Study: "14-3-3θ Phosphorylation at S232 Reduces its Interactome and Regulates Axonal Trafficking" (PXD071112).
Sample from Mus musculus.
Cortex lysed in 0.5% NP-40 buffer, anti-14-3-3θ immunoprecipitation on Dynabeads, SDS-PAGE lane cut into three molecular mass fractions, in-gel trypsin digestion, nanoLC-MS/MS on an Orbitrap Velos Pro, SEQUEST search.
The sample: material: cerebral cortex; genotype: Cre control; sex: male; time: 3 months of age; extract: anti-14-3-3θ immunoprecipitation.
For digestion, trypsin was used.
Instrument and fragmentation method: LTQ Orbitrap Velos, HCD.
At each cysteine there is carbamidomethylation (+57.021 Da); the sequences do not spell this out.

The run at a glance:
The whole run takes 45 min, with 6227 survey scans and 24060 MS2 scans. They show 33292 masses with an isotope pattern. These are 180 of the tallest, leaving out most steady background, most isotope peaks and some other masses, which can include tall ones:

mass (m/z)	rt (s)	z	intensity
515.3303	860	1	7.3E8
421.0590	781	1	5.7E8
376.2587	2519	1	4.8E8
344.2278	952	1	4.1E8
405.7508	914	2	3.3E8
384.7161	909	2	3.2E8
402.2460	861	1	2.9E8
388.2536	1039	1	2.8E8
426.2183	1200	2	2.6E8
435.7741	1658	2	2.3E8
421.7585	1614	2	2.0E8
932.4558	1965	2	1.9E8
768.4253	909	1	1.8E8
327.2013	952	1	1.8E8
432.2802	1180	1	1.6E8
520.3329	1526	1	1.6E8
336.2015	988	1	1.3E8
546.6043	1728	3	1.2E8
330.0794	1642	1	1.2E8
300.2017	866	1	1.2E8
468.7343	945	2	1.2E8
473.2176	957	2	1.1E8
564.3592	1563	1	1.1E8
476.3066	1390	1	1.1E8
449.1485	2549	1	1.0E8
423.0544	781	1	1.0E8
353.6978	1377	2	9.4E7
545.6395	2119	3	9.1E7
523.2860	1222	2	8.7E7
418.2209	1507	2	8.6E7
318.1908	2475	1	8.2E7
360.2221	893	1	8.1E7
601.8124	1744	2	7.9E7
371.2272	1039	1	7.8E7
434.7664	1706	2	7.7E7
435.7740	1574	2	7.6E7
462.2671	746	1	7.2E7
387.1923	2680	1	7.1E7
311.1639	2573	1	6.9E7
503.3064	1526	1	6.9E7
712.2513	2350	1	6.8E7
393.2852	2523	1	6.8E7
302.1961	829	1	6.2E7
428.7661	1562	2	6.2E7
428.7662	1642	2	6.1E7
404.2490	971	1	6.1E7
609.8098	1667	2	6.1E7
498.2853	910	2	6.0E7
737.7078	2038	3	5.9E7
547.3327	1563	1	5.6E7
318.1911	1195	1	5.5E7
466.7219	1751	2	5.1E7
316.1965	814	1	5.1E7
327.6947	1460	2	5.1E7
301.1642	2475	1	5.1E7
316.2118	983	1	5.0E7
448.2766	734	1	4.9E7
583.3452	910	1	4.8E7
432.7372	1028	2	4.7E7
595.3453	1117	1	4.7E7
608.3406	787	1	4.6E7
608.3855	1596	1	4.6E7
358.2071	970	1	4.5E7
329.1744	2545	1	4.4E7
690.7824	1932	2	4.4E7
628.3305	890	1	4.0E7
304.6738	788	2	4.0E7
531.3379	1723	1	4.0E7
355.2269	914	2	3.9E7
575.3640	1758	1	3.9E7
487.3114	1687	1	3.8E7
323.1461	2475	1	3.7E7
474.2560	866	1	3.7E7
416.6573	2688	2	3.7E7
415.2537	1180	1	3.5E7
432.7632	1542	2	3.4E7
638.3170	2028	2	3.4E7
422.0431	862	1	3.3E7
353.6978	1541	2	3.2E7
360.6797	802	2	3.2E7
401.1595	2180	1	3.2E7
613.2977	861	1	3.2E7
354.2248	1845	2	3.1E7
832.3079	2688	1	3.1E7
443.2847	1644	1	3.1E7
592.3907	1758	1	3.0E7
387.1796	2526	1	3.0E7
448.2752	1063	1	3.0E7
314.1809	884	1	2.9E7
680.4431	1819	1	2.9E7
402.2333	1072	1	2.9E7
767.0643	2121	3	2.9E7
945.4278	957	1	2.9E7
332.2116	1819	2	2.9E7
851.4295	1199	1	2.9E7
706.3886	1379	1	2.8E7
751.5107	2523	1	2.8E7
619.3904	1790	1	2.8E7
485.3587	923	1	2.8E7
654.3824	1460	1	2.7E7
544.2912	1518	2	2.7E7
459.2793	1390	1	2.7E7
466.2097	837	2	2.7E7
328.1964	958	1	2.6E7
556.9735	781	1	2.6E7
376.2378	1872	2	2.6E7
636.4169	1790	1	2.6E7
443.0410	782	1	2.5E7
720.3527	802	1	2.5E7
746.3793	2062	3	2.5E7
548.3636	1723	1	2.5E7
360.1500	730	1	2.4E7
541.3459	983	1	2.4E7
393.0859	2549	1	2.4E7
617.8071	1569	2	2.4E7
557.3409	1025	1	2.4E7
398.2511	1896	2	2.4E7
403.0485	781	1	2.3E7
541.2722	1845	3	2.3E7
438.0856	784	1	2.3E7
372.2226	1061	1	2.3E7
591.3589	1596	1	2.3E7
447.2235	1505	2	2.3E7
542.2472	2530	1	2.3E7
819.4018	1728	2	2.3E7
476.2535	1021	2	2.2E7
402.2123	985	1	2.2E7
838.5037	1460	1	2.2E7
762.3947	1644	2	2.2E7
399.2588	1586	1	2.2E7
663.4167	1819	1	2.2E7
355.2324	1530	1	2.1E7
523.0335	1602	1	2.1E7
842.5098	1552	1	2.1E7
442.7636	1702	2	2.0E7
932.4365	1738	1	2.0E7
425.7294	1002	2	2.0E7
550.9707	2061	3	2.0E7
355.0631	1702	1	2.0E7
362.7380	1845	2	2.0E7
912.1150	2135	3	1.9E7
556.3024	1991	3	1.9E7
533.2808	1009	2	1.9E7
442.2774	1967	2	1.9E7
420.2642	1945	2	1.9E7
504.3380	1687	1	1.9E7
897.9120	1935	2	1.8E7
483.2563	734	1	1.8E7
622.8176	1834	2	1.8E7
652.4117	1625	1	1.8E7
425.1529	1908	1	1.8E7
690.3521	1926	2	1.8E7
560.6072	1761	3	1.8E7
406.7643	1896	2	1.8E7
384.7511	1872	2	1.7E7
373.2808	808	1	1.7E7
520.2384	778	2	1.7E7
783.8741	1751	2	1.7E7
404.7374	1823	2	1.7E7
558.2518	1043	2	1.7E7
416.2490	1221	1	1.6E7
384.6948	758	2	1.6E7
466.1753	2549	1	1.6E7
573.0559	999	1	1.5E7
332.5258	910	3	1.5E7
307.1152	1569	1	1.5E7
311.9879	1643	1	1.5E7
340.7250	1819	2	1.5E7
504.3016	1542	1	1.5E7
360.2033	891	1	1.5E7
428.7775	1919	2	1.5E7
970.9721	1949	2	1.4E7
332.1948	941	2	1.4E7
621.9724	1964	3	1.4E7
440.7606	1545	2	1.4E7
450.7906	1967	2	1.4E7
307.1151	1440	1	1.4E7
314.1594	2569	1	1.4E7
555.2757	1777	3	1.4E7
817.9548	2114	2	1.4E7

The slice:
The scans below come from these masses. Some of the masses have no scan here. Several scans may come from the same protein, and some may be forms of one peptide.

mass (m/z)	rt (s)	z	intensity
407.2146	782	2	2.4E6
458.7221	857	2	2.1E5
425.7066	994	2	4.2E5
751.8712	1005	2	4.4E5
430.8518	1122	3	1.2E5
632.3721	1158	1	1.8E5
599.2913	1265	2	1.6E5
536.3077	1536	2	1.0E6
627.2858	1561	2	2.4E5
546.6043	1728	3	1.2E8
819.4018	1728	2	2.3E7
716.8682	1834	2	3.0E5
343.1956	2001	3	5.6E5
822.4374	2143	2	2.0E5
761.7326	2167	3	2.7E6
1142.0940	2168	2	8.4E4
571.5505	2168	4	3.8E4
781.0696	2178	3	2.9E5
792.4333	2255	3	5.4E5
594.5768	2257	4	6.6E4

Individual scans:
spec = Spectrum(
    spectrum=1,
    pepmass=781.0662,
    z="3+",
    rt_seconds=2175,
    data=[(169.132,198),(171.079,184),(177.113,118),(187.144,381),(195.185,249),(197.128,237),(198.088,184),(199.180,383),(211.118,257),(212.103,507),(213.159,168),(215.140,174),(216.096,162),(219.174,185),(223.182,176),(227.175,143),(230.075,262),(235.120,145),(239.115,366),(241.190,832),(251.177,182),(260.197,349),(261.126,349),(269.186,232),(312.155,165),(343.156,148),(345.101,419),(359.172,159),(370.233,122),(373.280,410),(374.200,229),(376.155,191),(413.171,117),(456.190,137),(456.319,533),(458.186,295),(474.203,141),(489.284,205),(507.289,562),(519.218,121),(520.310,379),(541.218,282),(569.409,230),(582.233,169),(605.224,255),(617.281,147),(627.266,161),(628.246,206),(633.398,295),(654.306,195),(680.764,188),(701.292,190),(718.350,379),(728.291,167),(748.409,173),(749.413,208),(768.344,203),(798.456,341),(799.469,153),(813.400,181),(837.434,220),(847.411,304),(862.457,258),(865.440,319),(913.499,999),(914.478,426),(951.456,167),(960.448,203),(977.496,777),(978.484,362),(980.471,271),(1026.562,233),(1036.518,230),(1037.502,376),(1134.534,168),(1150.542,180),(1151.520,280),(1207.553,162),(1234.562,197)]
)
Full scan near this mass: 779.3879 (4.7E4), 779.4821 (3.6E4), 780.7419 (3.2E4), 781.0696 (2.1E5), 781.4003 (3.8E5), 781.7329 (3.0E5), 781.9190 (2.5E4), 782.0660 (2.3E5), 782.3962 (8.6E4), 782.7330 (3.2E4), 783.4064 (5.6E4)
Proposed sequence: (+42.01)-IITHPNFNGNTLDNDIM(+15.99)LIK
Est. probability: 80%
From: Trypsin (P00761, Sus scrofa), a common contaminant, if the peptide is right
Peaks accounted for: 187.14 y3++ | 241.19 a2 | 251.18 b2-H2O | 260.20 y2 | 269.19 b2 | 345.10 int DND | 359.17 int PNF | 370.23 b3 | 373.28 y3 | 376.16 int DIM(+15.99) | 456.32 y4-CH4SO | 458.19 int LDND | 489.28 b4-H2O | 507.29 b4 | 520.31 y4 | 633.40 y5 | 862.46 y7 | 865.44 b7 | 913.50 y8-CH4SO | 977.50 y8 | 1036.52 b9 | 1150.54 b10 | 1234.56 b11-NH3

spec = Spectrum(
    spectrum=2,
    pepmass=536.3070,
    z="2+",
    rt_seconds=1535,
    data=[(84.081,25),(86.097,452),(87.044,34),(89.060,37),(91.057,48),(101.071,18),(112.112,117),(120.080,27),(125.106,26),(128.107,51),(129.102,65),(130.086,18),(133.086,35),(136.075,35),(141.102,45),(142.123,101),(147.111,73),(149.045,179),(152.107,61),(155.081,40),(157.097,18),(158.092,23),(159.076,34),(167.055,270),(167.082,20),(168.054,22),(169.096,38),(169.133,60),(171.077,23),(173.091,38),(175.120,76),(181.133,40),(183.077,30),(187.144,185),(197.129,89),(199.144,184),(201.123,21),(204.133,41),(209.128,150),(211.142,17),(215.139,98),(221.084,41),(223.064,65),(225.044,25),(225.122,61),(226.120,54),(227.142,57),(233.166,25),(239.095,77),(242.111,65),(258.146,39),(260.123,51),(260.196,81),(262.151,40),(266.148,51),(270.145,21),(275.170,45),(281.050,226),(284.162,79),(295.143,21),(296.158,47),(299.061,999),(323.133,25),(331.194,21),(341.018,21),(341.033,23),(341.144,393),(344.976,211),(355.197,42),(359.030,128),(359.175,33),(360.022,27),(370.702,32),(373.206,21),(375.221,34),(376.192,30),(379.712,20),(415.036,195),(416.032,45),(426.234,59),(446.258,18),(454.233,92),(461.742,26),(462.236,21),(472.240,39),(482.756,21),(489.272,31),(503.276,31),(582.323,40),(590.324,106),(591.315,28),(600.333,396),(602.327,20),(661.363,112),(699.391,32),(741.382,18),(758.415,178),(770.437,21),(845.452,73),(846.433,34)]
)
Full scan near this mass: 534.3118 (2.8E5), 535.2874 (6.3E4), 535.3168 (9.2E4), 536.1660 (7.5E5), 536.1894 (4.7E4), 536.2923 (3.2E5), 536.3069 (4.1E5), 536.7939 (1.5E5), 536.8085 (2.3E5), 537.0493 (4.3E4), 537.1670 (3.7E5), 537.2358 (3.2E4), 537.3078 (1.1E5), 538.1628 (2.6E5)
Proposed sequence: LTSAVPGADIK
Est. probability: 99%
From: IQ motif and SEC7 domain-containing protein 1 (Iqsec1, Q8R0S2)
Peaks accounted for: 84.08 immonium K-NH3 | 86.10 immonium L/I | 129.10 y1-H2O | 130.09 y1-NH3 | 147.11 y1 | 187.14 a2 | 197.13 b2-H2O | 215.14 b2 | 242.11 int TSA-H2O | 260.12 int TSA | 260.20 y2 | 284.16 b3-H2O | 341.14 int PGAD | 355.20 b4-H2O | 373.21 b4 | 375.22 y3 | 446.26 y4 | 503.28 y5 | 582.32 y6-H2O | 600.33 y6 | 699.39 y7 | 770.44 y8

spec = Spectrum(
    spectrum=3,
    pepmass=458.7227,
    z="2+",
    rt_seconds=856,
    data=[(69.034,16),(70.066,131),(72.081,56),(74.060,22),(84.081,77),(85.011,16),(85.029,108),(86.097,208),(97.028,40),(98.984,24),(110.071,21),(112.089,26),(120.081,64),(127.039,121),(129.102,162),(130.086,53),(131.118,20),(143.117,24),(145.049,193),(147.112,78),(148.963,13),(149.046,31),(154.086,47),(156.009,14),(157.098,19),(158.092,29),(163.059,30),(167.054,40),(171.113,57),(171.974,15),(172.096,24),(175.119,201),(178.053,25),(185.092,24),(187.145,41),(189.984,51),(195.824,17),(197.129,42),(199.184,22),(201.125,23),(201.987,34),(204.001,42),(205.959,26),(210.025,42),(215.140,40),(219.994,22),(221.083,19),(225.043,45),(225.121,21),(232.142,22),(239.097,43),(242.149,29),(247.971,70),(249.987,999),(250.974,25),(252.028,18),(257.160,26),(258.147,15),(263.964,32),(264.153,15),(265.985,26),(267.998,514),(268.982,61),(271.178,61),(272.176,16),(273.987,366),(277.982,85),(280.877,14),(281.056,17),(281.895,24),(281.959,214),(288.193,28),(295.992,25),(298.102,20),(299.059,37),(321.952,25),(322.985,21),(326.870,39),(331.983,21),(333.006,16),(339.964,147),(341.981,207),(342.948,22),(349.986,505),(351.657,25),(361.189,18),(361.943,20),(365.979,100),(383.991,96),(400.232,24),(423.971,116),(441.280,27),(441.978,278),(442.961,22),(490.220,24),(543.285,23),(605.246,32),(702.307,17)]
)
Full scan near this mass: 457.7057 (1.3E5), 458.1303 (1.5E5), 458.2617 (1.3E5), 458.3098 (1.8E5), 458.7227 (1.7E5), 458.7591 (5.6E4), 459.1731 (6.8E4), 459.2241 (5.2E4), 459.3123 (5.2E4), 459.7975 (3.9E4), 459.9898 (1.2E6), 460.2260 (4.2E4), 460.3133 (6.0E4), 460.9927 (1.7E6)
Proposed sequence: ITPDEEGR
Est. probability: 90%
From: Tyrosine-protein phosphatase non-receptor type 3 (Ptpn3, A2ALK8)
Peaks accounted for: 70.07 immonium P | 74.06 immonium T | 86.10 immonium L/I | 112.09 immonium R-NH3 | 158.09 y1-NH3 | 175.12 y1 | 187.15 a2 | 197.13 b2-H2O | 215.14 b2 | 232.14 y2 | 351.66 y6++ | 361.19 y3 | 490.22 y4 | 605.25 y5 | 702.31 y6

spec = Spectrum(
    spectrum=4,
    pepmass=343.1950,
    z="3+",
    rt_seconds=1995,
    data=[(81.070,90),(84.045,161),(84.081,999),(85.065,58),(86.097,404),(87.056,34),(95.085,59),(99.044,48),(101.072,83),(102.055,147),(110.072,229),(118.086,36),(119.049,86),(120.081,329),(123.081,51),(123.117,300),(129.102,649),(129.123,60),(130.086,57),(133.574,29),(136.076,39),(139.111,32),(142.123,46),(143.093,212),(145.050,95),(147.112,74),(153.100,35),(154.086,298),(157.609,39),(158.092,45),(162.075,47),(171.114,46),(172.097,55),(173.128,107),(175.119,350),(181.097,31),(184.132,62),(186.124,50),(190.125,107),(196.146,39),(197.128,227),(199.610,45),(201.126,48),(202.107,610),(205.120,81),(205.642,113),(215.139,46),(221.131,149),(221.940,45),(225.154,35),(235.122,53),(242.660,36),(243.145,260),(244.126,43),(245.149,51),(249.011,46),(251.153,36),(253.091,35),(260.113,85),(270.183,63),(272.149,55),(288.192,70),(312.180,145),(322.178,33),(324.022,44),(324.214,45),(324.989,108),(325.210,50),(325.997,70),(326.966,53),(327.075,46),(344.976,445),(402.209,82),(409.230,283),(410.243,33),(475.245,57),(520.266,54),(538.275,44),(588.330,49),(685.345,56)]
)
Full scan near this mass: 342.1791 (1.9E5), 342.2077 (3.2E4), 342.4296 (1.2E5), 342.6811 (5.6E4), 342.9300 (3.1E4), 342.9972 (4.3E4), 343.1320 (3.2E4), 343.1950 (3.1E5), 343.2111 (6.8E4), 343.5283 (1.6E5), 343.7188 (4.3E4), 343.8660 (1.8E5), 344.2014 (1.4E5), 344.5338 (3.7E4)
Proposed sequence: KLTFEPHR
Est. probability: 99%
From: HECT-type E3 ubiquitin transferase (Herc1, E9PZP8)
Peaks accounted for: 84.05 immonium E-H2O | 84.08 immonium K-NH3 | 86.10 immonium L/I | 102.06 immonium E | 110.07 immonium H | 120.08 immonium F | 158.09 y1-NH3 | 175.12 y1 | 205.12 y3++ | 312.18 y2 | 409.23 y3 | 520.27 y4-H2O | 538.28 y4 | 685.35 y5

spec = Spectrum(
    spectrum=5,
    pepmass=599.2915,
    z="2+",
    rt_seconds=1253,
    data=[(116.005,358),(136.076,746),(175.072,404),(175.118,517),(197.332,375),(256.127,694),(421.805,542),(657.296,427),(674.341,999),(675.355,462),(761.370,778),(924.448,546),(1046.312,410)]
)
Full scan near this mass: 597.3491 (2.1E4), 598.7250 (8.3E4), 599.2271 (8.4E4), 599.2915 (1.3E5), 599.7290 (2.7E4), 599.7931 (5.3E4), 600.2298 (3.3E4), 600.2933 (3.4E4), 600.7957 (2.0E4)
Proposed sequence: SSVYSPESSVR
Est. probability: 99%
From: Inositol hexakisphosphate and diphosphoinositol-pentakisphosphate kinase 1 (Ppip5k1, A2ARP1)
Peaks accounted for: 136.08 immonium Y | 175.07 b2 | 175.12 y1 | 256.13 b3-H2O | 674.34 y6 | 761.37 y7 | 924.45 y8

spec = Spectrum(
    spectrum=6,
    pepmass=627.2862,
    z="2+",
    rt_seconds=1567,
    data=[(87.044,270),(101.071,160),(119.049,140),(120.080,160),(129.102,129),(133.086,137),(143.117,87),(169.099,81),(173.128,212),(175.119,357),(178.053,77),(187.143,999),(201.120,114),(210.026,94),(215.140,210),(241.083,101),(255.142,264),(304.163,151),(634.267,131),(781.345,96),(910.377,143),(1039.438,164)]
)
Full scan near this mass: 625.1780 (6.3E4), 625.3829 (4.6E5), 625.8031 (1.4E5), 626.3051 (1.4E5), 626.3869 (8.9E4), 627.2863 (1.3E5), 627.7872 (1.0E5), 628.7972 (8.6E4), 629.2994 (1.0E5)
Proposed sequence: TLEEFSNEER
Est. probability: 99%
From: HECT-type E3 ubiquitin transferase (Herc1, E9PZP8)
Peaks accounted for: 120.08 immonium F | 175.12 y1 | 187.14 a2 | 215.14 b2 | 304.16 y2 | 634.27 y5 | 781.35 y6 | 910.38 y7 | 1039.44 y8

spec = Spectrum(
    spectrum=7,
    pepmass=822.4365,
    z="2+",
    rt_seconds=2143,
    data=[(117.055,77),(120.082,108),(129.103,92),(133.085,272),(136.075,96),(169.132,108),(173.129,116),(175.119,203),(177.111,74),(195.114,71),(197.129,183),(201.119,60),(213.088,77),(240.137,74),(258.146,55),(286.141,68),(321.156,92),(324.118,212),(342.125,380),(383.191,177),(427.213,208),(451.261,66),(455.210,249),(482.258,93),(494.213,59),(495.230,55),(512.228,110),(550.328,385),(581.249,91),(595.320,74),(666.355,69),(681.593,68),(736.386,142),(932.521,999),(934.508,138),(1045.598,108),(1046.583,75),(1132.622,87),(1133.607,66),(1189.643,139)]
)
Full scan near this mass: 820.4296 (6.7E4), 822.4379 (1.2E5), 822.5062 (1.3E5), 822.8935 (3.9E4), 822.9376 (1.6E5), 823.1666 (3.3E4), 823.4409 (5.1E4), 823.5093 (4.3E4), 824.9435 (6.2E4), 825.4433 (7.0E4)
Proposed sequence: (-17.03)-QTELGSLPVADVLYR
Est. probability: 99%
From: HECT domain E3 ubiquitin protein ligase 4 (Hectd4, E9Q2E4)
Peaks accounted for: 136.08 immonium Y | 175.12 y1 | 201.12 int SL | 213.09 b2 | 321.16 y2-NH3 | 324.12 b3-H2O | 342.13 b3 | 383.19 int PVAD | 427.21 a4 | 451.26 y3 | 455.21 b4 | 482.26 int PVADV | 494.21 b5-H2O | 512.23 b5 | 550.33 y4 | 581.25 b6-H2O | 595.32 y11++ | 736.39 y6 | 932.52 y8 | 1045.60 y9 | 1132.62 y10 | 1189.64 y11

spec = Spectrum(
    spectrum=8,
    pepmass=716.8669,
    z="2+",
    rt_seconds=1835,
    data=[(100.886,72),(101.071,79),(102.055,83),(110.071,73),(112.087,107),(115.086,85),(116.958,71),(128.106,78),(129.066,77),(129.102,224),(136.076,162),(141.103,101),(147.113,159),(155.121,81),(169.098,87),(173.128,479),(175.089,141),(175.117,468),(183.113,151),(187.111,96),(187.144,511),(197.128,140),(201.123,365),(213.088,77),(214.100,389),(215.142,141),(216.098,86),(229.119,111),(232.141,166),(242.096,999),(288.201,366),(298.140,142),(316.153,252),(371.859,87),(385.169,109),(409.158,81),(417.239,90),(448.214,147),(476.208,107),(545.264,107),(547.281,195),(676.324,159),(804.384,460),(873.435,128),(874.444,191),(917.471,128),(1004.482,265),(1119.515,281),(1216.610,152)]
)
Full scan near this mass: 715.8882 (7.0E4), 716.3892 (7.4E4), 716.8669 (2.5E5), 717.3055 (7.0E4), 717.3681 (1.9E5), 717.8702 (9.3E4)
Proposed sequence: ISIDSIQEVSEGR
Est. probability: 99%
From: 1-phosphatidylinositol 4,5-bisphosphate phosphodiesterase eta-2 (Plch2, A2AP18)
Peaks accounted for: 101.07 immonium Q | 102.06 immonium E | 112.09 immonium R-NH3 | 173.13 a2 | 175.12 y1 | 183.11 b2-H2O | 201.12 b2 | 232.14 y2 | 448.21 y4 | 547.28 y5 | 676.32 y6 | 804.38 y7 | 917.47 y8 | 1004.48 y9 | 1119.52 y10

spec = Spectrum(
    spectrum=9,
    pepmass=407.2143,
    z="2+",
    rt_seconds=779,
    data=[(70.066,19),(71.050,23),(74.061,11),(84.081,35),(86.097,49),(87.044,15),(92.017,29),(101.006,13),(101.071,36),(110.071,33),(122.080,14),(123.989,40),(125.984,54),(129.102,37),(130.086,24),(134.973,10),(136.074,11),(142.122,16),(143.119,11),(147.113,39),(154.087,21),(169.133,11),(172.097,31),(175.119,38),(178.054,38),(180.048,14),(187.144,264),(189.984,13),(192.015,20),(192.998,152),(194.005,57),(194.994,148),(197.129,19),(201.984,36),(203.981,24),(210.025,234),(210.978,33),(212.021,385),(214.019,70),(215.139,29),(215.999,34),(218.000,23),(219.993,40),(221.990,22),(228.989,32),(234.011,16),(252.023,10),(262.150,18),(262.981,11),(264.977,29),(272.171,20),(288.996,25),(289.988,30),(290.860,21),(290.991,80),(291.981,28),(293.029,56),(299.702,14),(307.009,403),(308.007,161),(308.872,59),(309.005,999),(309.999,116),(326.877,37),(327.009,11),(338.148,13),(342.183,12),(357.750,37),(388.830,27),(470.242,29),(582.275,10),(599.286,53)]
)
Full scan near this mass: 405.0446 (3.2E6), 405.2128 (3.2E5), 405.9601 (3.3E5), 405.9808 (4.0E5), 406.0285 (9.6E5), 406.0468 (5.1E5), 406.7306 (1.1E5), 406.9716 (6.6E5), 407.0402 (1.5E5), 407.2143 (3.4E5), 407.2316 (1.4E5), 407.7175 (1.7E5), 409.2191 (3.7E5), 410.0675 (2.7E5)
Proposed sequence: TIEAHSR
Est. probability: 90%
From: Dihydropyrimidinase-related protein 2 (Dpysl2, O08553)
Peaks accounted for: 74.06 a1 | 86.10 immonium L/I | 110.07 immonium H | 175.12 y1 | 187.14 a2 | 197.13 b2-H2O | 215.14 b2 | 262.15 y2 | 470.24 y4 | 599.29 y5

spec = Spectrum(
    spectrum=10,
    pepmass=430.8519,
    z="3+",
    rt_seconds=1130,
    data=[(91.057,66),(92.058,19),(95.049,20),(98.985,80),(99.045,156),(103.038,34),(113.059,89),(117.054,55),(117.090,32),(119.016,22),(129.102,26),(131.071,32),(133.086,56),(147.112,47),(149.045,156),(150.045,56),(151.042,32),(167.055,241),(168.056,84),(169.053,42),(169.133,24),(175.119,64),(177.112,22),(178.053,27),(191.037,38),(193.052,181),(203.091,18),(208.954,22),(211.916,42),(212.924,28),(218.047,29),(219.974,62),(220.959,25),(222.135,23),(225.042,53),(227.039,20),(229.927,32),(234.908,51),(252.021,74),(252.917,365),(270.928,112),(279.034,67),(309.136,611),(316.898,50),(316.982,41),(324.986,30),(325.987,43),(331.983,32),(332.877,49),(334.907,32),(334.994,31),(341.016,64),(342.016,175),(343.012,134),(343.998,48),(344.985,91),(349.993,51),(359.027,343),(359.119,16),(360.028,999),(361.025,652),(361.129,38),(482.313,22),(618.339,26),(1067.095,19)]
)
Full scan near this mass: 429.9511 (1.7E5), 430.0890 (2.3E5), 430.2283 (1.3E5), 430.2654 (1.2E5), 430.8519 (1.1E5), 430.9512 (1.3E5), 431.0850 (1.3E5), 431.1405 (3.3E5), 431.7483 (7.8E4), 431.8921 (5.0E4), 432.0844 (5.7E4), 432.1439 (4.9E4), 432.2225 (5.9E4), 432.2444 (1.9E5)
Proposed sequence: none found

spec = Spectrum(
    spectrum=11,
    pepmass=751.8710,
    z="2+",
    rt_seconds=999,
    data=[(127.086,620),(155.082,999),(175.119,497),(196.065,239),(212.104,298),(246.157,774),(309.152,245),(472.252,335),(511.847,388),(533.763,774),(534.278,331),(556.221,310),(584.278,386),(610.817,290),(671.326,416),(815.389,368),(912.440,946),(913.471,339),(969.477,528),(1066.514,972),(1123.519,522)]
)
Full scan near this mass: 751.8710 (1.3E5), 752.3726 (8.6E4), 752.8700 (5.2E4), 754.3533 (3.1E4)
Proposed sequence: GPAGPGPGPGSGAAPEAR
Est. probability: 90%
From: Disks large-associated protein 3 (Dlgap3, Q6PFD5)
Peaks accounted for: 127.09 a2 | 155.08 b2 | 175.12 y1 | 212.10 int GPG | 246.16 y2 | 472.25 y4 | 533.76 y12++ | 815.39 y9 | 912.44 y10 | 969.48 y11 | 1066.51 y12

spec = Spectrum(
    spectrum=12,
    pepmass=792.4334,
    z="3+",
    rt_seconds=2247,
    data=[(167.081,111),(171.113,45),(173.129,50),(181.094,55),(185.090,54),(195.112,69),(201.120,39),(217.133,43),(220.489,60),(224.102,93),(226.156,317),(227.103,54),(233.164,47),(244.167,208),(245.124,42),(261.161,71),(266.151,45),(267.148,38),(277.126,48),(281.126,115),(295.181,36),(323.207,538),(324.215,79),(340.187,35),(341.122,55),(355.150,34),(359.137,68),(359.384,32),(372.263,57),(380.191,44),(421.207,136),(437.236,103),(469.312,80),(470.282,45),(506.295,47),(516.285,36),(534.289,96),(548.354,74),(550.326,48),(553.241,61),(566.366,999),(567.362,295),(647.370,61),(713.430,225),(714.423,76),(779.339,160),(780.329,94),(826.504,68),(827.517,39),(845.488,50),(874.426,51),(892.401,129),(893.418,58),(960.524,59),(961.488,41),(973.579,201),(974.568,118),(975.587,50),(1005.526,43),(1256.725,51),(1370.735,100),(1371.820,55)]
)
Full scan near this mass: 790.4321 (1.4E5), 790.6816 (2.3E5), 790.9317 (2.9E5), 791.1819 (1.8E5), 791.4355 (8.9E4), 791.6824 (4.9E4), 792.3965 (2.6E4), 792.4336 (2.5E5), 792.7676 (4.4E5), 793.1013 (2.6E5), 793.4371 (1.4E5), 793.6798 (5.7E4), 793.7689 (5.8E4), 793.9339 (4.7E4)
Proposed sequence: PTCPPPELLGGPSVFIFPPKPK
Est. probability: 99%
Peaks accounted for: 171.11 a2 | 181.09 b2-H2O | 226.16 y2-H2O | 244.17 y2 | 323.21 int PPK | 340.19 int PEL | 341.12 b3-H2O | 359.14 b3 | 372.26 y3 | 421.21 int PPPE | 437.24 int PPEL | 469.31 y4 | 534.29 int PPPEL | 553.24 b5 | 566.37 y5 | 647.37 int PPPELL | 713.43 y6 | 779.34 b7 | 826.50 y7 | 874.43 b8-H2O | 973.58 y8 | 1005.53 b9 | 1256.73 y11

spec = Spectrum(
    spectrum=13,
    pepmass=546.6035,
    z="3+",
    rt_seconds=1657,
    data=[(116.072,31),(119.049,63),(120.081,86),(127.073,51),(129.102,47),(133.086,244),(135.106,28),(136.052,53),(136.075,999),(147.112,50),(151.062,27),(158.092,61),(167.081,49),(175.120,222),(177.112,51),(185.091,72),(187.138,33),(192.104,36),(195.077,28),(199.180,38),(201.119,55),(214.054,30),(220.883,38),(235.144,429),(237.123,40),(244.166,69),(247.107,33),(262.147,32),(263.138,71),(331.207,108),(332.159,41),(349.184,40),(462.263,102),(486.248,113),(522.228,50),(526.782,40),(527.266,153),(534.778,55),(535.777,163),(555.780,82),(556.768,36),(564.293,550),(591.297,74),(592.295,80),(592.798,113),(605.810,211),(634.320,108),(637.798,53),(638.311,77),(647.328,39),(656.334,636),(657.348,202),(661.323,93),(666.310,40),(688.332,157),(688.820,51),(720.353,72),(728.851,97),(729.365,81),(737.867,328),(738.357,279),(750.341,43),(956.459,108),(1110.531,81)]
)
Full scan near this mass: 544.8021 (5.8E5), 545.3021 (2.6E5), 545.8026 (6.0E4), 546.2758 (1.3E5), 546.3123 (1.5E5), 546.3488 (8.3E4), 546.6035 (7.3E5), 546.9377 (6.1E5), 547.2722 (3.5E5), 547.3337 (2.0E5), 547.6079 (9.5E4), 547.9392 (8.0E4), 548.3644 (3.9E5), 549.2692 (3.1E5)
Proposed sequence: VYTM(+15.99)GPPREELSSR
Est. probability: 99%
Peaks accounted for: 136.08 immonium Y | 158.09 y1-NH3 | 175.12 y1 | 235.14 a2 | 262.15 y2 | 263.14 b2 | 332.16 y3-NH3 | 349.18 y3 | 462.26 y4 | 526.78 y9-H2O++ | 527.27 y9-NH3++ | 535.78 y9++ | 555.78 y10-NH3++ | 564.29 y10++ | 656.33 y12-CH4SO++ | 688.33 y12++ | 688.82 b12++ | 720.35 y6

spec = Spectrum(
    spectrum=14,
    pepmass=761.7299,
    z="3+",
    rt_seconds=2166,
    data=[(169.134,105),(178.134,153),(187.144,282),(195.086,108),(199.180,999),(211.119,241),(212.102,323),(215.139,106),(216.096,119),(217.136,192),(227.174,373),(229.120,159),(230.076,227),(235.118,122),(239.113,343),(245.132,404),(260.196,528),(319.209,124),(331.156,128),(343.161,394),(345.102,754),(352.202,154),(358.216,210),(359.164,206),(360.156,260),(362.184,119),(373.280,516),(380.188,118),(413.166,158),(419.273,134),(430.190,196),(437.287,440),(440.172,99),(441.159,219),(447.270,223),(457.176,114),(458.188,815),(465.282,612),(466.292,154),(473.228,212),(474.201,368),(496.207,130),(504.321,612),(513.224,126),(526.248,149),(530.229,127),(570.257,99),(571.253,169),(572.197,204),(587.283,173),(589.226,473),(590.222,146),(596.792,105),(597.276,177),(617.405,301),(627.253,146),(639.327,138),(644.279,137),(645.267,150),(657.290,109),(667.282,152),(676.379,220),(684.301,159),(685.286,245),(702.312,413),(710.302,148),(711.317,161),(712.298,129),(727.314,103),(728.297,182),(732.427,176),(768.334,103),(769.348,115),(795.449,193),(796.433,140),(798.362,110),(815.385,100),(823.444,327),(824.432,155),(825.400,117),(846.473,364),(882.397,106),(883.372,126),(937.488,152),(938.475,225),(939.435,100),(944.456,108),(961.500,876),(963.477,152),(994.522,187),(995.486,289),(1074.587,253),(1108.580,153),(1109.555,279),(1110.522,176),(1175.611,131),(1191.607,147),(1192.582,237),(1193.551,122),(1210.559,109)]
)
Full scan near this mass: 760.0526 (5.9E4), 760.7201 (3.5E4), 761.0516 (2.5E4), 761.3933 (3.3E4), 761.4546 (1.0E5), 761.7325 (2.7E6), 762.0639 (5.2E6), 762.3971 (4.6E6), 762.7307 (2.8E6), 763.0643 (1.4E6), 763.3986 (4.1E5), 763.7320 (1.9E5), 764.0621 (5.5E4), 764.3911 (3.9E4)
Proposed sequence: IITHPNFNGNTLDNDIMLIK
Est. probability: 99%
From: Trypsin (P00761, Sus scrofa), a common contaminant
Peaks accounted for: 187.14 y3++ | 199.18 a2 | 227.17 b2 | 260.20 y2 | 343.16 int LDN | 345.10 int DND | 358.22 int IML | 360.16 int DIM | 373.28 y3 | 437.29 a4 | 447.27 b4-H2O | 458.19 int LDND | 465.28 b4 | 474.20 int NDIM | 504.32 y4 | 596.79 b11-NH3++ | 617.41 y5 | 644.28 int PNFNGN | 676.38 b6 | 732.43 y6 | 795.45 a7 | 823.44 b7 | 846.47 y7 | 937.49 b8 | 961.50 y8 | 1074.59 y9 | 1192.58 b11-NH3

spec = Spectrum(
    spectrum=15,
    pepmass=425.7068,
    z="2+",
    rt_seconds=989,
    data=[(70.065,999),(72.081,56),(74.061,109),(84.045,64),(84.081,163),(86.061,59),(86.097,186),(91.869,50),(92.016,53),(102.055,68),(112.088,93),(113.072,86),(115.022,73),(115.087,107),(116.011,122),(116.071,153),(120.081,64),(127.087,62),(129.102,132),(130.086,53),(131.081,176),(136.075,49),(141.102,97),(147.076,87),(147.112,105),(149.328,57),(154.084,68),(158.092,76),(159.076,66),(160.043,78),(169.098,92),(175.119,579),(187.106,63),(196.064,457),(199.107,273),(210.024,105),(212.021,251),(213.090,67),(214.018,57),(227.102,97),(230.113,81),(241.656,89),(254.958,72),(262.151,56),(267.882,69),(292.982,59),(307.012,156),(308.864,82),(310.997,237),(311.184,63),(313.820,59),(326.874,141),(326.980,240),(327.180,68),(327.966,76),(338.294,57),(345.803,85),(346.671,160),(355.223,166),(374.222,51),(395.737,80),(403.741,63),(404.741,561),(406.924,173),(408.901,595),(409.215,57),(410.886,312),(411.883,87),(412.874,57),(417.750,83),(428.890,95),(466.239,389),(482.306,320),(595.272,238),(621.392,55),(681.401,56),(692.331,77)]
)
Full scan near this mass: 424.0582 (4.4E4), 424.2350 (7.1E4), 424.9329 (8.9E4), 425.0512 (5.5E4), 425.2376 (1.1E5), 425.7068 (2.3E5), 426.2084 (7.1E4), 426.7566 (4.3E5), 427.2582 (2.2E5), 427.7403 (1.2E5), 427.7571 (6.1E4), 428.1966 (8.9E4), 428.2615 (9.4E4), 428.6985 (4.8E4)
Proposed sequence: GTPEGFSR
Est. probability: 99%
From: Tuberin (Tsc2, Q61037)
Peaks accounted for: 70.07 immonium P | 74.06 immonium T | 84.05 immonium E-H2O | 102.06 immonium E | 112.09 immonium R-NH3 | 120.08 immonium F | 131.08 a2 | 158.09 y1-NH3 | 159.08 b2 | 175.12 y1 | 262.15 y2 | 346.67 y6++ | 409.22 y3 | 466.24 y4 | 595.27 y5 | 692.33 y6

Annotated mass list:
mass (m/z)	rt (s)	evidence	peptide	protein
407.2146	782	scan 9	TIEAHSR	Dpysl2
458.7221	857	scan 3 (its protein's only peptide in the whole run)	ITPDEEGR	Ptpn3 (rests on one peptide)
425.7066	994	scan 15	GTPEGFSR	Tsc2
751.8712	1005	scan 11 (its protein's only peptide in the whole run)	GPAGPGPGPGSGAAPEAR	Dlgap3 (rests on one peptide)
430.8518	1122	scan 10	unknown	-
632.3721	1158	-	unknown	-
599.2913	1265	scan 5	SSVYSPESSVR	Ppip5k1
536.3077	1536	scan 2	LTSAVPGADIK	Iqsec1
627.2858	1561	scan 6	TLEEFSNEER	Herc1
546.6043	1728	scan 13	VYTM(+15.99)GPPREELSSR	-
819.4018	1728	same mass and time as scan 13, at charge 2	VYTM(+15.99)GPPREELSSR	-
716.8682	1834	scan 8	ISIDSIQEVSEGR	Plch2
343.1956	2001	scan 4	KLTFEPHR	Herc1
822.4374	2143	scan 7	(-17.03)-QTELGSLPVADVLYR	Hectd4
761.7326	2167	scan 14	IITHPNFNGNTLDNDIMLIK	Trypsin (P00761) of Sus scrofa, a contaminant
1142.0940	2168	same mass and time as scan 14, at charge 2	IITHPNFNGNTLDNDIMLIK	Trypsin (P00761) of Sus scrofa, a contaminant
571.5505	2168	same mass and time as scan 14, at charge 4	IITHPNFNGNTLDNDIMLIK	Trypsin (P00761) of Sus scrofa, a contaminant
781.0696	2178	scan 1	(+42.01)-IITHPNFNGNTLDNDIM(+15.99)LIK (uncertain)	Trypsin (P00761) of Sus scrofa, a contaminant, if the peptide is right
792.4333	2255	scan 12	PTCPPPELLGGPSVFIFPPKPK	-
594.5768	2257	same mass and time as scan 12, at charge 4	PTCPPPELLGGPSVFIFPPKPK	-

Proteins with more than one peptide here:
- Scans 4 and 6: 2 peptides of HECT-type E3 ubiquitin transferase (Herc1, E9PZP8). These scans cover residues 448-455 and 4758-4767 of its 4859 residues.